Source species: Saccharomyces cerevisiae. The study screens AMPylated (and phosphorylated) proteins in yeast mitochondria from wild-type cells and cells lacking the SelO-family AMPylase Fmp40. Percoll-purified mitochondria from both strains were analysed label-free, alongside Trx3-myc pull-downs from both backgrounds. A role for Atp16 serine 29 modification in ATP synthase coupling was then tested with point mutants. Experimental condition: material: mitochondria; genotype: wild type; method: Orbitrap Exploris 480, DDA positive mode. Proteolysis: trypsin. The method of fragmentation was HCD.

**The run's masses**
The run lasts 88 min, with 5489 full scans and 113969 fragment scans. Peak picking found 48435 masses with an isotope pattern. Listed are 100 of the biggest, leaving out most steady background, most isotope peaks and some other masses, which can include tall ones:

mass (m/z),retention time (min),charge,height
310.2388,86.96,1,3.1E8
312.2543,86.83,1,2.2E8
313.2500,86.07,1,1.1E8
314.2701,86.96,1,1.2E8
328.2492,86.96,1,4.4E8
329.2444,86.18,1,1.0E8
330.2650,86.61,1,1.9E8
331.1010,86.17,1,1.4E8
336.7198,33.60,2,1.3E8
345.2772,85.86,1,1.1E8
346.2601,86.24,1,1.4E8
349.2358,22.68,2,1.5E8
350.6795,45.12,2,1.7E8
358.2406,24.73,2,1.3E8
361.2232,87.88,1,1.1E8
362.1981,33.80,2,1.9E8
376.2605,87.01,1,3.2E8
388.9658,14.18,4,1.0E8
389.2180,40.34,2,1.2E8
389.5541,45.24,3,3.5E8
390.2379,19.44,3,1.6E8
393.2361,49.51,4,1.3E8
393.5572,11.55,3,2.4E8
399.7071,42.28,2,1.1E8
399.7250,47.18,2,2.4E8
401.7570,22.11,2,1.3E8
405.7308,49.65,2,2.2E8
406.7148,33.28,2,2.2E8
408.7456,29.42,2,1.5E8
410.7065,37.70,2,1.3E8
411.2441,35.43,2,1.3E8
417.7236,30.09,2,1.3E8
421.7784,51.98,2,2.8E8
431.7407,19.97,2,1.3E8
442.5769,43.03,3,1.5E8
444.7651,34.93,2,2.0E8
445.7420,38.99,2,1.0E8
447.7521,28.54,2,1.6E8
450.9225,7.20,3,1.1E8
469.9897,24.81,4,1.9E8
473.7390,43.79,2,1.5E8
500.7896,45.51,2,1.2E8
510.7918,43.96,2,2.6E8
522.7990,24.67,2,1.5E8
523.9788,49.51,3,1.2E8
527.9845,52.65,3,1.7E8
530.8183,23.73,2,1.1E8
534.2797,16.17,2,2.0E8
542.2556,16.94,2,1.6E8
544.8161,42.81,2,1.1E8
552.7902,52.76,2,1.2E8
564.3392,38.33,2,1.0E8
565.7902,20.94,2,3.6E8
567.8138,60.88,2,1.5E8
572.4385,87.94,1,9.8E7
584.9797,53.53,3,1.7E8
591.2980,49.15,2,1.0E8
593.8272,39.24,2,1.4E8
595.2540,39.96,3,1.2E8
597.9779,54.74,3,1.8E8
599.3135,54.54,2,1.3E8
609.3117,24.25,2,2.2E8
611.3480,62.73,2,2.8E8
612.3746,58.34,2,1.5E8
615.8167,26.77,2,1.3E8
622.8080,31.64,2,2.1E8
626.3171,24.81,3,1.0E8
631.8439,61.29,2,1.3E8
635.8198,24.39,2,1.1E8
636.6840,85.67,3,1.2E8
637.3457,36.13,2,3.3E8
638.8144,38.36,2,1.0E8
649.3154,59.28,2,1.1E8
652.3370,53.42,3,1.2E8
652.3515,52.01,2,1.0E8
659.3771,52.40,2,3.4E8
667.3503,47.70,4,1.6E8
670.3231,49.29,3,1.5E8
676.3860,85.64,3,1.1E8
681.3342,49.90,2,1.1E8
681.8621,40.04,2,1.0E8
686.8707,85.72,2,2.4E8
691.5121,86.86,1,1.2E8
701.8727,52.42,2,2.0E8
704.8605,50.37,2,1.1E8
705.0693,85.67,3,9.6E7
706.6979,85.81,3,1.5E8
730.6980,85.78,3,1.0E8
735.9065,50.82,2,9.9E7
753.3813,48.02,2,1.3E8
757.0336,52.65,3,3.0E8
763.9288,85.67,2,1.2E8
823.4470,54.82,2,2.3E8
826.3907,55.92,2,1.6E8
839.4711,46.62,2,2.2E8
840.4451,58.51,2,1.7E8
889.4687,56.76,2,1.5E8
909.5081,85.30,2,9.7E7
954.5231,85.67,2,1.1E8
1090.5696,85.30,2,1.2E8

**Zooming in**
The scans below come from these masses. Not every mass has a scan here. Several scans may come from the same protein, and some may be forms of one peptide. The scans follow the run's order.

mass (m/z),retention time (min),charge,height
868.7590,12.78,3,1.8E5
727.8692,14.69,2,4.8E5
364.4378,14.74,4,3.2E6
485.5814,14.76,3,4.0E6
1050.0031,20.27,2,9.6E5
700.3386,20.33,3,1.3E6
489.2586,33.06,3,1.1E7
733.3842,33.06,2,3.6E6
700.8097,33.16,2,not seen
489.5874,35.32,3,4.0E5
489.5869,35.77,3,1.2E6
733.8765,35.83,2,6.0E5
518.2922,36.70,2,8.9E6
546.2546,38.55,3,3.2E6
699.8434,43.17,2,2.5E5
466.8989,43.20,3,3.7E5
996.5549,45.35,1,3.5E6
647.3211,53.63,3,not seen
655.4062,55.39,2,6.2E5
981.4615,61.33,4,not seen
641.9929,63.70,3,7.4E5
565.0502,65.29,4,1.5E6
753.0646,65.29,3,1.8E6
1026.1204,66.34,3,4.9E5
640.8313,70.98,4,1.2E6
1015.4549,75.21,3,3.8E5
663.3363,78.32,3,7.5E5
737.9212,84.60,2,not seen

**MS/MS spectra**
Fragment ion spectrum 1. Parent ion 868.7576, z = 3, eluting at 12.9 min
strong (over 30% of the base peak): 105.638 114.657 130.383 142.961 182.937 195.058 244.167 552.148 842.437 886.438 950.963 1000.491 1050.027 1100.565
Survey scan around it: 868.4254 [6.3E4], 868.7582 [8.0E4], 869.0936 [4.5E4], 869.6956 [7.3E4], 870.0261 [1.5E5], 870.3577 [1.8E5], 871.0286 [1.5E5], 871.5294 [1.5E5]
Peptide candidates:
1. TSTNTVVEGPDSDERKDIGDDKPK selected as M+1: tentative, 60%
2. something else: tentative, 40%
Labelled peaks: 244.167 (y2), 886.438 (y16++), 950.963 (y17++), 1000.491 (y18++), 1050.027 (y19++), 1100.565 (y20++)

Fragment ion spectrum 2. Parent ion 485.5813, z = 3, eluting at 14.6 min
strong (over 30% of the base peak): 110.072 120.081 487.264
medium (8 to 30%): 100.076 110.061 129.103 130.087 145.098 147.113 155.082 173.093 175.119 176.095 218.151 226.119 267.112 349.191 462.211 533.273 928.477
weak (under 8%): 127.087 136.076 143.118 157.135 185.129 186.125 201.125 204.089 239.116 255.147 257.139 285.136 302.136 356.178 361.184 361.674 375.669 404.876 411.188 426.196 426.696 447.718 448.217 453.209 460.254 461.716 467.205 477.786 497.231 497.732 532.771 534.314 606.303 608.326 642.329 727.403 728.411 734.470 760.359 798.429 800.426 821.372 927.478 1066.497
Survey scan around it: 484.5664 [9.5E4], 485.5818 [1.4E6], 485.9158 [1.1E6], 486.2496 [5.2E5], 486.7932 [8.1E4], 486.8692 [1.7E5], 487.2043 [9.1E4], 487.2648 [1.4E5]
Peptide candidates:
1. ATAFHEAGHAIMAK: firm, 99%
Labelled peaks: 110.072 (imm. H), 120.081 (imm. F), 129.103 (y1-H2O), 130.087 (y1-NH3), 145.098 (a2), 147.113 (y1), 155.082 (b2-H2O), 157.135 (internal AI-CO), 173.093 (b2), 185.129 (internal AI), 201.125 (y2-NH3), 218.151 (y2), 226.119 (b3-H2O), 239.116 (internal HE-CO), 257.139 (internal FH-CO), 267.112 (internal HE), 285.136 (internal FH), 349.191 (y3), 461.716 (b9++), 497.231 (b10++), 532.771 (y10++), 606.303 (y11++), 727.403 (y7), 798.429 (y8), 927.478 (y9)

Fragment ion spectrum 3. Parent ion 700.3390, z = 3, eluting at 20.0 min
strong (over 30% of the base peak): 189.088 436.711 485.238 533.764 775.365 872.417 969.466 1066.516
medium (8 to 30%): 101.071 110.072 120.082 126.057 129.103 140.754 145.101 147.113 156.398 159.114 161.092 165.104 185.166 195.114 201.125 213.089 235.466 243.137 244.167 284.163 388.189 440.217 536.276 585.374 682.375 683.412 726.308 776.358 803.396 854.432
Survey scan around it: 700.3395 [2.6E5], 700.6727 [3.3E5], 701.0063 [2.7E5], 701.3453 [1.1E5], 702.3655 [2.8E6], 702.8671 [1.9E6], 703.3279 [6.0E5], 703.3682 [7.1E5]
Peptide candidates:
1. STISSIDNSQPPPPSNTNDK: good, 90%
Labelled peaks: 101.071 (imm. Q), 129.103 (y1-H2O), 147.113 (y1), 161.092 (a2), 189.088 (b2), 195.114 (internal PP), 201.125 (internal IS), 284.163 (b3-H2O), 388.189 (y7++), 436.711 (y8++), 485.238 (y9++), 533.764 (y10++), 775.365 (y7), 872.417 (y8), 969.466 (y9), 1066.516 (y10)

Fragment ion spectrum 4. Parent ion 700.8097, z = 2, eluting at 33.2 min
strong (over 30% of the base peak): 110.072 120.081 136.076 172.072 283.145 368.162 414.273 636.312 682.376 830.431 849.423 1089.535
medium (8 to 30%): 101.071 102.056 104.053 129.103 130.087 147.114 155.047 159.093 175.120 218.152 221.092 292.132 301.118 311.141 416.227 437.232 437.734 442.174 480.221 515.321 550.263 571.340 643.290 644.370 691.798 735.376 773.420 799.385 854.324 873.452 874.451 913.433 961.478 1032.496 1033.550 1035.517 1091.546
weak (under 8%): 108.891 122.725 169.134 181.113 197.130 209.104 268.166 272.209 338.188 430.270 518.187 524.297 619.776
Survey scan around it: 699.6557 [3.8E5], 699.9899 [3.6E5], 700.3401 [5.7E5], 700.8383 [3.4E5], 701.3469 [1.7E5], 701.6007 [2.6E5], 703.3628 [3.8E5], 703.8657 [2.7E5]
Peptide candidates:
1. GNEWNVGYTGM[Oxidation]R selected as M+1: fair, 80%
2. something else: speculative, 20%
Labelled peaks: 102.056 (imm. E), 104.053 (imm. M), 136.076 (imm. Y), 155.047 (b2-NH3), 159.093 (imm. W), 172.072 (b2), 175.120 (y1), 301.118 (b3), 416.227 (y4-CH4SO), 480.221 (y4), 550.263 (y9++), 636.312 (y6-CH4SO), 643.290 (y5), 691.798 (precursor-NH3++), 799.385 (y7), 849.423 (y8-CH4SO), 913.433 (y8)

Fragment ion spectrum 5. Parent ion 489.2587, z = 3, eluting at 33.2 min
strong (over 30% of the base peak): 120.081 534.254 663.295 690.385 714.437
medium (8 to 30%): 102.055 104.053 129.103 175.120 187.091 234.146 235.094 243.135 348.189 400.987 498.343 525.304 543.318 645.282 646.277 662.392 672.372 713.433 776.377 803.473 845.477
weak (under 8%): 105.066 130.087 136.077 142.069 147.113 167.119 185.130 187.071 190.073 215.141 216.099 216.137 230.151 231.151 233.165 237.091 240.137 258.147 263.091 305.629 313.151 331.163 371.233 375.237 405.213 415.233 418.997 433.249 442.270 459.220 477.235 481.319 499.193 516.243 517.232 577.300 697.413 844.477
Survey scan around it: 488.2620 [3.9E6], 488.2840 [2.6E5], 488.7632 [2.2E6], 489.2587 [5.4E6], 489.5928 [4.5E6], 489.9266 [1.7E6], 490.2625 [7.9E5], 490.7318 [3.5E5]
Peptide candidates:
1. KEIATFLEGENSK: firm, 99%
Labelled peaks: 102.055 (imm. E), 120.081 (imm. F), 129.103 (y1-H2O), 130.087 (y1-NH3), 147.113 (y1), 185.130 (internal IA), 187.071 (internal EG), 215.141 (internal EI-CO), 216.137 (y2-H2O), 230.151 (a2), 234.146 (y2), 240.137 (b2-H2O), 243.135 (internal EI), 258.147 (b2), 331.163 (y3-NH3), 348.189 (y3), 371.233 (b3), 433.249 (internal IATF), 442.270 (b4), 459.220 (y4-H2O), 477.235 (y4), 516.243 (y5-H2O), 517.232 (y5-NH3), 525.304 (b5-H2O), 534.254 (y5), 543.318 (b5), 645.282 (y6-H2O), 646.277 (y6-NH3), 662.392 (a6), 663.295 (y6), 672.372 (b6-H2O), 690.385 (b6), 776.377 (y7), 803.473 (b7)

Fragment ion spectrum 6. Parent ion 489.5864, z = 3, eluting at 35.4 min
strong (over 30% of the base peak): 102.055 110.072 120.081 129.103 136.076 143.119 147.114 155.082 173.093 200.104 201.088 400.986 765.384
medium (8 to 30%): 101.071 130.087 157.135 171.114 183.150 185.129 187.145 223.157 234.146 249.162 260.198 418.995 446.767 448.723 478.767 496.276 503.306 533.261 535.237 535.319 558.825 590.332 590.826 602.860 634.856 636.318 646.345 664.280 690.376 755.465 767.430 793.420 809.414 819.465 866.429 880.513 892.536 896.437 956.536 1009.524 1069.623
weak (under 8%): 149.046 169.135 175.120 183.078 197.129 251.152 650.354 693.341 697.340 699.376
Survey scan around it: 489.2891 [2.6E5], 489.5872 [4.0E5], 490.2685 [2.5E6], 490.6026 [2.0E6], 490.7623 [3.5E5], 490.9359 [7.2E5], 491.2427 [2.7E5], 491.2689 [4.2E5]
Relative to scan 5, this peptide measures about 0.98 Da heavier. Recurring here: that scan's b6, y1 and y2. Shifted by that mass: that scan's y5 to 535.237, y6 to 664.280.
Peptide candidates:
1. KEIATFLEGEN[Deamidated]SK: fair, 65%
2. something else: speculative, 35%
Labelled peaks: 102.055 (imm. E), 120.081 (imm. F), 129.103 (y1-H2O), 130.087 (y1-NH3), 147.114 (y1), 234.146 (y2), 535.237 (y5), 664.280 (y6), 690.376 (b6)

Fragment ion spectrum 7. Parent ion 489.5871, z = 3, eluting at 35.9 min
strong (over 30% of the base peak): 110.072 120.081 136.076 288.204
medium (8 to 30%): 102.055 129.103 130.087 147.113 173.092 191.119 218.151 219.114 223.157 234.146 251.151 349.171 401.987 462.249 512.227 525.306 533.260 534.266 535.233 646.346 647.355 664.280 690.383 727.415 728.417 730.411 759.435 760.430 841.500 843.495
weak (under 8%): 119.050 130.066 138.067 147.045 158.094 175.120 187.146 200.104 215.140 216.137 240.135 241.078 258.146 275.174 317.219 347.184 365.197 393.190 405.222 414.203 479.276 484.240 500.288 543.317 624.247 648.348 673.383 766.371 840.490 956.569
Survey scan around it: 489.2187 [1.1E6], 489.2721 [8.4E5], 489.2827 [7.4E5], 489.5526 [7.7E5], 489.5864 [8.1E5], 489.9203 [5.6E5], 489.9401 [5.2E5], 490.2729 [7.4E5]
Against scan 5, the neutral mass is about 0.99 Da heavier. Recurring here: that scan's b2, b5, b6, y1 and y2. Moved by the same mass: scan 5's y3 to 349.171, y5 to 535.233, y6 to 664.280.
Peptide candidates:
1. KEIATFLEGEN[Deamidated]SK: firm, 99%
Labelled peaks: 102.055 (imm. E), 120.081 (imm. F), 129.103 (y1-H2O), 130.087 (y1-NH3), 147.113 (y1), 216.137 (y2-H2O), 234.146 (y2), 240.135 (b2-H2O), 258.146 (b2), 349.171 (y3), 525.306 (b5-H2O), 535.233 (y5), 543.317 (b5), 664.280 (y6), 690.383 (b6)

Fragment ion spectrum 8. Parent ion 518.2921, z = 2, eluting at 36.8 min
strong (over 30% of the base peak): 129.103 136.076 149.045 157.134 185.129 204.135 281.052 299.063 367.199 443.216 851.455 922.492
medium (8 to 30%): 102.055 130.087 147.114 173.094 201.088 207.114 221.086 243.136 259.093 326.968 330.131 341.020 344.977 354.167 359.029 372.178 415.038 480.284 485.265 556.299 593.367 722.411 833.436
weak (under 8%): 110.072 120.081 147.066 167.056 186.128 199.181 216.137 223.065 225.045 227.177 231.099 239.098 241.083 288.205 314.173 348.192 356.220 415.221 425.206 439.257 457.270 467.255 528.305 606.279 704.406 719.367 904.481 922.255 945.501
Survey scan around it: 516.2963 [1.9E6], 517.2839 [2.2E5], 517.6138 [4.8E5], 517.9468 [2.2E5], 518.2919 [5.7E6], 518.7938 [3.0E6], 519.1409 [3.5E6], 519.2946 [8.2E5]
Peptide candidates:
1. IAEELIYGK: firm, 99%
Labelled peaks: 102.055 (imm. E), 129.103 (y1-H2O), 130.087 (y1-NH3), 136.076 (imm. Y), 147.114 (y1), 157.134 (a2), 173.094 (internal AE-CO), 185.129 (b2), 199.181 (internal LI-CO), 201.088 (internal AE), 204.135 (y2), 227.177 (internal LI), 231.099 (internal EE-CO), 241.083 (internal EE-H2O), 243.136 (internal EL), 259.093 (internal EE), 314.173 (b3), 330.131 (internal AEE), 354.167 (internal EEL-H2O), 356.220 (internal ELI), 367.199 (y3), 372.178 (internal EEL), 415.221 (a4), 425.206 (b4-H2O), 443.216 (b4), 480.284 (y4), 485.265 (internal EELI), 528.305 (a5), 556.299 (b5), 593.367 (y5), 704.406 (y6-H2O), 722.411 (y6), 833.436 (y7-H2O), 851.455 (y7), 904.481 (y8-H2O), 922.492 (y8)

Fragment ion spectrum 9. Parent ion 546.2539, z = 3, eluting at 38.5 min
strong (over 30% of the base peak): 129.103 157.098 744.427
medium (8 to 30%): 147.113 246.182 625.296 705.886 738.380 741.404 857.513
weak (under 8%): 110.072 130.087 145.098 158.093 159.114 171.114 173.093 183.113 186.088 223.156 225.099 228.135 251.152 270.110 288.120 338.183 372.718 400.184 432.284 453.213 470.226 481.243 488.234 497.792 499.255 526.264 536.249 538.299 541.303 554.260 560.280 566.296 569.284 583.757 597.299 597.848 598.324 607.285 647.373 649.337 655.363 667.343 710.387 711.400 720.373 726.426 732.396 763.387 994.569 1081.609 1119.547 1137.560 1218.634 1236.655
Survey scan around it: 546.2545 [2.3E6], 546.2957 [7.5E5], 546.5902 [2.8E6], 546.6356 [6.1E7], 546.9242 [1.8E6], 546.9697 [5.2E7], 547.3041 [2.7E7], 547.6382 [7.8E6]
Peptide candidates:
1. NAVSVDM[Oxidation]SHFEWAK: tentative, 60%
2. something else: tentative, 40%
Labelled peaks: 110.072 (imm. H), 129.103 (y1-H2O), 130.087 (y1-NH3), 147.113 (y1), 158.093 (a2), 186.088 (b2), 583.757 (y9++)

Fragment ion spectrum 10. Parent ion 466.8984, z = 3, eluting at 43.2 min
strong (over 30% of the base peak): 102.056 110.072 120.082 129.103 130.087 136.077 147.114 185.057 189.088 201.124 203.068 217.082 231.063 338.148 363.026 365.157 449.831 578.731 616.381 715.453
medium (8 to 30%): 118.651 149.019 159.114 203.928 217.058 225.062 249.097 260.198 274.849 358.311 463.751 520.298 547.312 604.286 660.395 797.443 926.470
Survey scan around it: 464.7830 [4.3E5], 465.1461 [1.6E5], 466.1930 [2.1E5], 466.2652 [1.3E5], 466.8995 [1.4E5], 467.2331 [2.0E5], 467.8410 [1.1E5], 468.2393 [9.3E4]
Peptide candidates:
1. DDELEHLDTAIK: firm, 99%
Labelled peaks: 102.056 (imm. E), 110.072 (imm. H), 129.103 (y1-H2O), 130.087 (y1-NH3), 147.114 (y1), 203.068 (a2), 231.063 (b2), 260.198 (y2), 463.751 (y8++), 520.298 (y9++), 547.312 (y5), 660.395 (y6), 797.443 (y7)

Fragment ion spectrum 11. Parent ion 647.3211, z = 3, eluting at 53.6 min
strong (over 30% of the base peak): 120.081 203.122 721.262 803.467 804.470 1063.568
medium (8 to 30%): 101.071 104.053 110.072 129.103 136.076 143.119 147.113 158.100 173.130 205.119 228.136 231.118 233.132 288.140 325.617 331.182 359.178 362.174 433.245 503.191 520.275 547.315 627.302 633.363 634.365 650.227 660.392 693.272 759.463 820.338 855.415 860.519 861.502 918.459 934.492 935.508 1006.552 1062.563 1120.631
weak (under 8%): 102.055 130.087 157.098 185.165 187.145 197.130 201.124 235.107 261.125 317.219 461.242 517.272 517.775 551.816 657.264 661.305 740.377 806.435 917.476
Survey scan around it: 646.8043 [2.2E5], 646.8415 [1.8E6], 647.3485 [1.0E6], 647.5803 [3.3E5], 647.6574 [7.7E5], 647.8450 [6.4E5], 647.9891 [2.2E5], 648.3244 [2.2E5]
Peptide candidates:
1. HDSYM[Oxidation]AVPYTVITEGIK: firm, 99%
Labelled peaks: 102.055 (imm. E), 104.053 (imm. M), 110.072 (imm. H), 129.103 (y1-H2O), 130.087 (y1-NH3), 136.076 (imm. Y), 147.113 (y1), 317.219 (y3), 325.617 (b5++), 362.174 (internal PYT), 461.242 (internal VPYT), 503.191 (b4), 547.315 (y5), 551.816 (y10-H2O++), 650.227 (b5), 657.264 (b6-CH4SO), 660.392 (y6), 693.272 (a6), 721.262 (b6), 759.463 (y7), 820.338 (b7), 860.519 (y8), 1006.552 (y9-NH3), 1120.631 (y10)

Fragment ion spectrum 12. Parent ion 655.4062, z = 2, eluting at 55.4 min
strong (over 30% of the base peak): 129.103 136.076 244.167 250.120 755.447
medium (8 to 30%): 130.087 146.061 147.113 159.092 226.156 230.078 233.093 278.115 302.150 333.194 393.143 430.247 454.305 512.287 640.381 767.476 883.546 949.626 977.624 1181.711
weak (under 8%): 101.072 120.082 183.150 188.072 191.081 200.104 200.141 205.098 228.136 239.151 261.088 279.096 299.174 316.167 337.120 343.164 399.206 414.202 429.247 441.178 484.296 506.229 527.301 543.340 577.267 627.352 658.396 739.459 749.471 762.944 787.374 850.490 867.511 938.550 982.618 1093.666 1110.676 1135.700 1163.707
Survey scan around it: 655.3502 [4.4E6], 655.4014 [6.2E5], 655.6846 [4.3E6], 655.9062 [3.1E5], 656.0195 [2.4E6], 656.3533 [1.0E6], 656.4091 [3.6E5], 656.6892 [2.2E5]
Peptide candidates:
1. VRPSLLTPLWK: good, 90%
Labelled peaks: 129.103 (y1-H2O), 130.087 (y1-NH3), 147.113 (y1), 159.092 (imm. W), 239.151 (b2-NH3), 316.167 (y2-NH3), 333.194 (y2), 429.247 (y3-NH3), 543.340 (y4), 627.352 (y5-NH3), 739.459 (y6-H2O), 749.471 (b7-H2O), 767.476 (b7), 949.626 (a9), 977.624 (b9), 1163.707 (b10)
Probably co-isolated: NYYDNLAQVKPGFPIPK, 3+, precursor 655.35. Ions: 244.167 (y2), 278.115 (b2), 441.178 (b3), 454.305 (y4), 658.396 (y6), 755.447 (y7), 883.546 (y8), 982.618 (y9), 1110.676 (y10), 1181.711 (y11)

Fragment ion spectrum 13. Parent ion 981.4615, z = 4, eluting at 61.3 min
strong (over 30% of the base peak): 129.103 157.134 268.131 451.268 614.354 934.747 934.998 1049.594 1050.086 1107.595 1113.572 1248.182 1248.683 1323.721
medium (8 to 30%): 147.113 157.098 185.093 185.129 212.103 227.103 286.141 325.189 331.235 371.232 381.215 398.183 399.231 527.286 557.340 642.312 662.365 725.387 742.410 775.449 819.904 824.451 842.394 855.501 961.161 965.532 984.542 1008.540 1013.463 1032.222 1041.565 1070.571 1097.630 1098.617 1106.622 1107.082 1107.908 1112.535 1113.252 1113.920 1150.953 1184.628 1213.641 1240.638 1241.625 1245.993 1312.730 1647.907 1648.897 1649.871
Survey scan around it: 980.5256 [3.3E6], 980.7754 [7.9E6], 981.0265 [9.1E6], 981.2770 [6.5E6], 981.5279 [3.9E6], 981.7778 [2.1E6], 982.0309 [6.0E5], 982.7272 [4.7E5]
Peptide candidates: not identified

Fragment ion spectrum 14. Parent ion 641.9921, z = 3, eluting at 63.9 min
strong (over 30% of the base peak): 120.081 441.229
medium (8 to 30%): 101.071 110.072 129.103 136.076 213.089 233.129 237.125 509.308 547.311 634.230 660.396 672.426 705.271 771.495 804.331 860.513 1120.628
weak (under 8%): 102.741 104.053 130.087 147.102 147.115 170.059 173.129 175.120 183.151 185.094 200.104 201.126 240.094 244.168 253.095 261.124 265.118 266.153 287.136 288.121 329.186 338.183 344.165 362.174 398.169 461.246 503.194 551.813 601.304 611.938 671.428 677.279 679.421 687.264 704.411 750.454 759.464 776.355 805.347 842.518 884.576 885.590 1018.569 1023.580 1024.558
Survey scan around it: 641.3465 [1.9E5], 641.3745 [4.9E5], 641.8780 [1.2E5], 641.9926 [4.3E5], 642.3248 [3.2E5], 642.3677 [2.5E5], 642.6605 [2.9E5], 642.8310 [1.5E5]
Relative to scan 11, this peptide measures about 15.99 Da lighter. Recurring here: scan 11's b4, y1, y5, y6, y7, y8 and y10. Moved by the same mass: that scan's b5 to 634.230, b6 to 705.271.
Peptide candidates:
1. HDSYMAVPYTVITEGIK: firm, 99%
Labelled peaks: 104.053 (imm. M), 110.072 (imm. H), 129.103 (y1-H2O), 130.087 (y1-NH3), 136.076 (imm. Y), 147.115 (y1), 253.095 (b2), 288.121 (internal TEG), 344.165 (internal PYT-H2O), 362.174 (internal PYT), 503.194 (b4), 547.311 (y5), 551.813 (y10-H2O++), 634.230 (b5), 660.396 (y6), 677.279 (a6), 687.264 (b6-H2O), 705.271 (b6), 759.464 (y7), 804.331 (b7), 860.513 (y8), 1023.580 (y9), 1120.628 (y10)

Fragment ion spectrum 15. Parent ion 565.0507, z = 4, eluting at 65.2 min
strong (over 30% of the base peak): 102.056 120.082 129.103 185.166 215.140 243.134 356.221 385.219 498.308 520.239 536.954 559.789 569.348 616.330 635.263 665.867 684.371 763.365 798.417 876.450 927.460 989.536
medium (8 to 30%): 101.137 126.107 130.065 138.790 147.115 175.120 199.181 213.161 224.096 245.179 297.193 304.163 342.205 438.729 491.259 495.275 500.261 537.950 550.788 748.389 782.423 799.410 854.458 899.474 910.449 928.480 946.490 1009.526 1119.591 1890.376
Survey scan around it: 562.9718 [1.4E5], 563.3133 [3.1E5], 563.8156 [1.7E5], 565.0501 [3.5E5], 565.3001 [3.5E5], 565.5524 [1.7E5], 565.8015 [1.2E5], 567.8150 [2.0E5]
Peptide candidates:
1. IRDIADNEVIELLKDSEER: firm, 99%
Labelled peaks: 102.056 (imm. E), 175.120 (y1), 185.166 (internal VI-CO), 213.161 (internal VI), 215.140 (internal IE-CO), 243.134 (internal IE), 304.163 (y2), 342.205 (internal EVI), 356.221 (internal IEL), 385.219 (b3), 438.729 (y7++), 495.275 (y8++), 498.308 (b4), 520.239 (y4), 550.788 (y9-H2O++), 559.789 (y9++), 569.348 (b5), 616.330 (y10++), 635.263 (y5), 665.867 (y11++), 684.371 (b6), 763.365 (y6), 798.417 (b7), 876.450 (y7), 910.449 (b8-NH3), 927.460 (b8), 928.480 (y16-NH3++), 989.536 (y8)

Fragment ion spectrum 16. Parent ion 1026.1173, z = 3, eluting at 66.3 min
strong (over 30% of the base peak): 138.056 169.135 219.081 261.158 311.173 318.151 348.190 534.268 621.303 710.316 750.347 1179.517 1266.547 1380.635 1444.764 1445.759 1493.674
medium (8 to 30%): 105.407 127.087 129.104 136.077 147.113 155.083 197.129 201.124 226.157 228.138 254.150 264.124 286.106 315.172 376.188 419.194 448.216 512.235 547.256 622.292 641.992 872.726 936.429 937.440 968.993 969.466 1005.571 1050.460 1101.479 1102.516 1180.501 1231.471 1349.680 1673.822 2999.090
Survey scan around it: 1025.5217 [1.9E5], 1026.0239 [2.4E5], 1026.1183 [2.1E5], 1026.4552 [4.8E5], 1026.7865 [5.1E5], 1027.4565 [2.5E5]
Peptide candidates:
1. AM[Oxidation]VTQYGM[Oxidation]SDDVGPVNLSENWESWSNK: firm, 99%
Labelled peaks: 129.104 (y1-H2O), 136.077 (imm. Y), 147.113 (y1), 155.083 (b2-CH4SO), 169.135 (internal PV-CO), 197.129 (internal PV), 201.124 (internal VT), 219.081 (b2), 228.138 (internal NL), 254.150 (b3-CH4SO), 261.158 (y2), 311.173 (internal PVN), 318.151 (b3), 348.190 (y3), 419.194 (b4), 534.268 (y4), 547.256 (b5), 621.303 (y5), 710.316 (b6), 750.347 (y6), 936.429 (y7), 1050.460 (y8), 1179.517 (y9), 1231.471 (b11), 1266.547 (y10), 1493.674 (y12)

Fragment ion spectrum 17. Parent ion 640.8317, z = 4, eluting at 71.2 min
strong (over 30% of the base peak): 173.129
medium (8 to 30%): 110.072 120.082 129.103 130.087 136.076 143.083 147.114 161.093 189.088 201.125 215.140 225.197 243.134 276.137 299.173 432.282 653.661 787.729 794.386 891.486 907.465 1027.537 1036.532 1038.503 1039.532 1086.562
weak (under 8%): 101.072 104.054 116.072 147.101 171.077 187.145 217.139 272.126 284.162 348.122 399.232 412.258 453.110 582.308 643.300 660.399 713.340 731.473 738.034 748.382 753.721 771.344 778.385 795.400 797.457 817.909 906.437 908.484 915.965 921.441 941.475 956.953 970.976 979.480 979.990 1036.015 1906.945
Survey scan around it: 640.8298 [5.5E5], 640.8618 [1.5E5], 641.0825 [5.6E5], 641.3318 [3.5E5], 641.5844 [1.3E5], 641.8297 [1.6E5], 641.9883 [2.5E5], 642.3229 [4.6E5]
Against scan 10, this peptide measures about 1161.62 Da heavier. Shared peaks include scan 10's y1, y6 and y7.
Peptide candidates:
1. SLTSTIQQFRDDELEHLDTAIK: good, 90%
Labelled peaks: 101.072 (imm. Q), 110.072 (imm. H), 120.082 (imm. F), 129.103 (y1-H2O), 130.087 (y1-NH3), 147.114 (y1), 161.093 (internal TS-CO), 171.077 (internal TS-H2O), 173.129 (a2), 187.145 (internal LT-CO), 189.088 (internal TS), 201.125 (b2), 215.140 (internal LT), 243.134 (internal EL), 276.137 (internal QF), 284.162 (b3-H2O), 399.232 (y7++), 432.282 (y4), 660.399 (y6), 753.721 (y19+++), 797.457 (y7), 817.909 (b14++), 906.437 (y15-H2O++), 908.484 (y8-H2O), 970.976 (y16-NH3++), 979.480 (y16++), 979.990 (y16++ 13C), 1027.537 (y17-NH3++), 1036.015 (y17++), 1086.562 (y18++)

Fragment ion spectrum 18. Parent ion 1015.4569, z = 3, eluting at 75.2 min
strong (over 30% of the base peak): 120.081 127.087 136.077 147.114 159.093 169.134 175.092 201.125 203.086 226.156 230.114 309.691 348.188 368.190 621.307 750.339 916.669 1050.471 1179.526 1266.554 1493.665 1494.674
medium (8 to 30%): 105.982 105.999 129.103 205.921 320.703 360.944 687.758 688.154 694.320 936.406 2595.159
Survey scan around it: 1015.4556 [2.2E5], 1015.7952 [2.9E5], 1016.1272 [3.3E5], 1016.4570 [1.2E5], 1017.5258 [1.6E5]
Against scan 16, this peptide measures about 31.98 Da lighter. Shared peaks include that scan's y1, y3, y5, y6, y8, y9, y10 and y12.
Peptide candidates:
1. AMVTQYGMSDDVGPVNLSENWESWSNK: good, 90%
Labelled peaks: 129.103 (y1-H2O), 136.077 (imm. Y), 147.114 (y1), 159.093 (imm. W), 175.092 (a2), 201.125 (internal VT), 203.086 (b2), 230.114 (internal TQ), 348.188 (y3), 621.307 (y5), 694.320 (b6), 750.339 (y6), 936.406 (y7), 1050.471 (y8), 1179.526 (y9), 1266.554 (y10), 1493.665 (y12), 1494.674 (y12 13C)

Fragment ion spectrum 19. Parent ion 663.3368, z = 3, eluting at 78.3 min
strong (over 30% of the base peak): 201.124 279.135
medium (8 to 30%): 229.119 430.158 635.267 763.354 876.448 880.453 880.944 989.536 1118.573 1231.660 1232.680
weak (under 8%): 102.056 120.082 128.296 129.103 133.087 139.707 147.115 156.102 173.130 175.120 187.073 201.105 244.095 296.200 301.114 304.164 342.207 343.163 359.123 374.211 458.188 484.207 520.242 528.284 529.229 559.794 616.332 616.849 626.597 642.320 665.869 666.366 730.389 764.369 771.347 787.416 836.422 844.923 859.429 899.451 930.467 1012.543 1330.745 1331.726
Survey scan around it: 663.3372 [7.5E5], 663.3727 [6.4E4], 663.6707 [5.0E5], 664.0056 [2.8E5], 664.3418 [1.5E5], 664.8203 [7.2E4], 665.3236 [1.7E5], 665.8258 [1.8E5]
Against scan 15, this peptide measures about 269.19 Da lighter. The peaks in common include scan 15's y4, y5, y6, y7, y8, y9++, y10++ and y11++. Moved by the same mass: scan 15's b4 to 229.119 (b2 here), b7 to 529.229 (b5 here).
Peptide candidates:
1. DIADNEVIELLKDSEER: firm, 99%
Labelled peaks: 102.056 (imm. E), 175.120 (y1), 187.073 (internal AD), 201.124 (a2), 229.119 (b2), 244.095 (internal NE), 301.114 (internal ADN), 304.164 (y2), 342.207 (internal EVI), 343.163 (internal NEV), 359.123 (internal DNE), 430.158 (internal ADNE), 458.188 (internal DNEV), 520.242 (y4), 529.229 (b5), 559.794 (y9++), 616.332 (y10++), 635.267 (y5), 665.869 (y11++), 666.366 (y11++ 13C), 730.389 (y12++), 763.354 (y6), 787.416 (y13++), 836.422 (y14-NH3++), 844.923 (y14++), 859.429 (y7-NH3), 876.448 (y7), 880.453 (y15++), 989.536 (y8), 1118.573 (y9), 1231.660 (y10), 1330.745 (y11)

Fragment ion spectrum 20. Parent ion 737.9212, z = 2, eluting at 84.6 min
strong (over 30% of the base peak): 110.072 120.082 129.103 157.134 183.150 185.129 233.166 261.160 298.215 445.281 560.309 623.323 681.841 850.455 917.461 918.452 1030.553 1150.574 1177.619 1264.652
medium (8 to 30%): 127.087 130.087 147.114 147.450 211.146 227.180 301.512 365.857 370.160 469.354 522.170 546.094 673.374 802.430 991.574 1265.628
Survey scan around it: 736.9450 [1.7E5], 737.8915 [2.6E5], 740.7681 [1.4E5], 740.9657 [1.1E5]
Peptide candidates:
1. AIIFIDELDAIGGK: good, 90%
Labelled peaks: 120.082 (imm. F), 129.103 (y1-H2O), 130.087 (y1-NH3), 147.114 (y1), 157.134 (a2), 185.129 (b2), 261.160 (y3), 298.215 (b3), 445.281 (b4), 560.309 (y6), 802.430 (b7), 917.461 (y9), 1030.553 (b9), 1177.619 (y11)

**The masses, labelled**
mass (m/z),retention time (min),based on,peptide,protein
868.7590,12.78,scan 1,TSTNTVVEGPDSDERKDIGDDKPK selected as M+1 (uncertain),"YME1, if the peptide is right"
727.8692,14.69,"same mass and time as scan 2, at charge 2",ATAFHEAGHAIMAK,YME1
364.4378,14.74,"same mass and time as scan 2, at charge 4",ATAFHEAGHAIMAK,YME1
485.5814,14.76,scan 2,ATAFHEAGHAIMAK,YME1
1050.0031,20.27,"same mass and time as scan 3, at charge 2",STISSIDNSQPPPPSNTNDK,YME1
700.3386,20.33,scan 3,STISSIDNSQPPPPSNTNDK,YME1
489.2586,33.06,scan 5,KEIATFLEGENSK,TIM8
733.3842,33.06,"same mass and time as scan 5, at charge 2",KEIATFLEGENSK,TIM8
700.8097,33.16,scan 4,GNEWNVGYTGM[Oxidation]R selected as M+1 (uncertain),"MTC3, if the peptide is right"
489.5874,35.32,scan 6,KEIATFLEGEN[Deamidated]SK (uncertain),"TIM8, if the peptide is right"
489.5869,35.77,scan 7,KEIATFLEGEN[Deamidated]SK,TIM8
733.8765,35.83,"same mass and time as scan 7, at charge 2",KEIATFLEGEN[Deamidated]SK,TIM8
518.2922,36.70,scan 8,IAEELIYGK,YME1
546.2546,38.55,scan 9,NAVSVDM[Oxidation]SHFEWAK (uncertain),"YME1, if the peptide is right"
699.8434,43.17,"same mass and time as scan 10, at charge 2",DDELEHLDTAIK,CAT5
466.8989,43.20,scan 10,DDELEHLDTAIK,CAT5
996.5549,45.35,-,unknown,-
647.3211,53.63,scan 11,HDSYM[Oxidation]AVPYTVITEGIK,CAT5
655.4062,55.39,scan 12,VRPSLLTPLWK,CAT5
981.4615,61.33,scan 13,unknown,-
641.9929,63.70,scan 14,HDSYMAVPYTVITEGIK,CAT5
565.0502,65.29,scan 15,IRDIADNEVIELLKDSEER,YME1
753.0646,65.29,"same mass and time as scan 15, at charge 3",IRDIADNEVIELLKDSEER,YME1
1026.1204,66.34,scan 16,AM[Oxidation]VTQYGM[Oxidation]SDDVGPVNLSENWESWSNK,YME1
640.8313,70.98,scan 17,SLTSTIQQFRDDELEHLDTAIK,CAT5
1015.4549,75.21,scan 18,AMVTQYGMSDDVGPVNLSENWESWSNK,YME1
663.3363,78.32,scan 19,DIADNEVIELLKDSEER,YME1
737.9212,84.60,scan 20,AIIFIDELDAIGGK,YME1

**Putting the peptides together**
- Scans 2, 3, 8, 15, 16, 18, 19 and 20: 7 peptides of Mitochondrial inner membrane i-AAA protease supercomplex subunit YME1 (YME1, P32795). These scans cover residues 72-91, 375-388, 536-549, 600-608 and 628-673 of its 747 residues. Scans 1 and 9 may belong here too.
- Scans 10, 11, 12, 14 and 17: 4 peptides of 5-demethoxyubiquinone hydroxylase, mitochondrial (CAT5, P41735). These scans cover residues 111-121 and 182-220 of its 233 residues.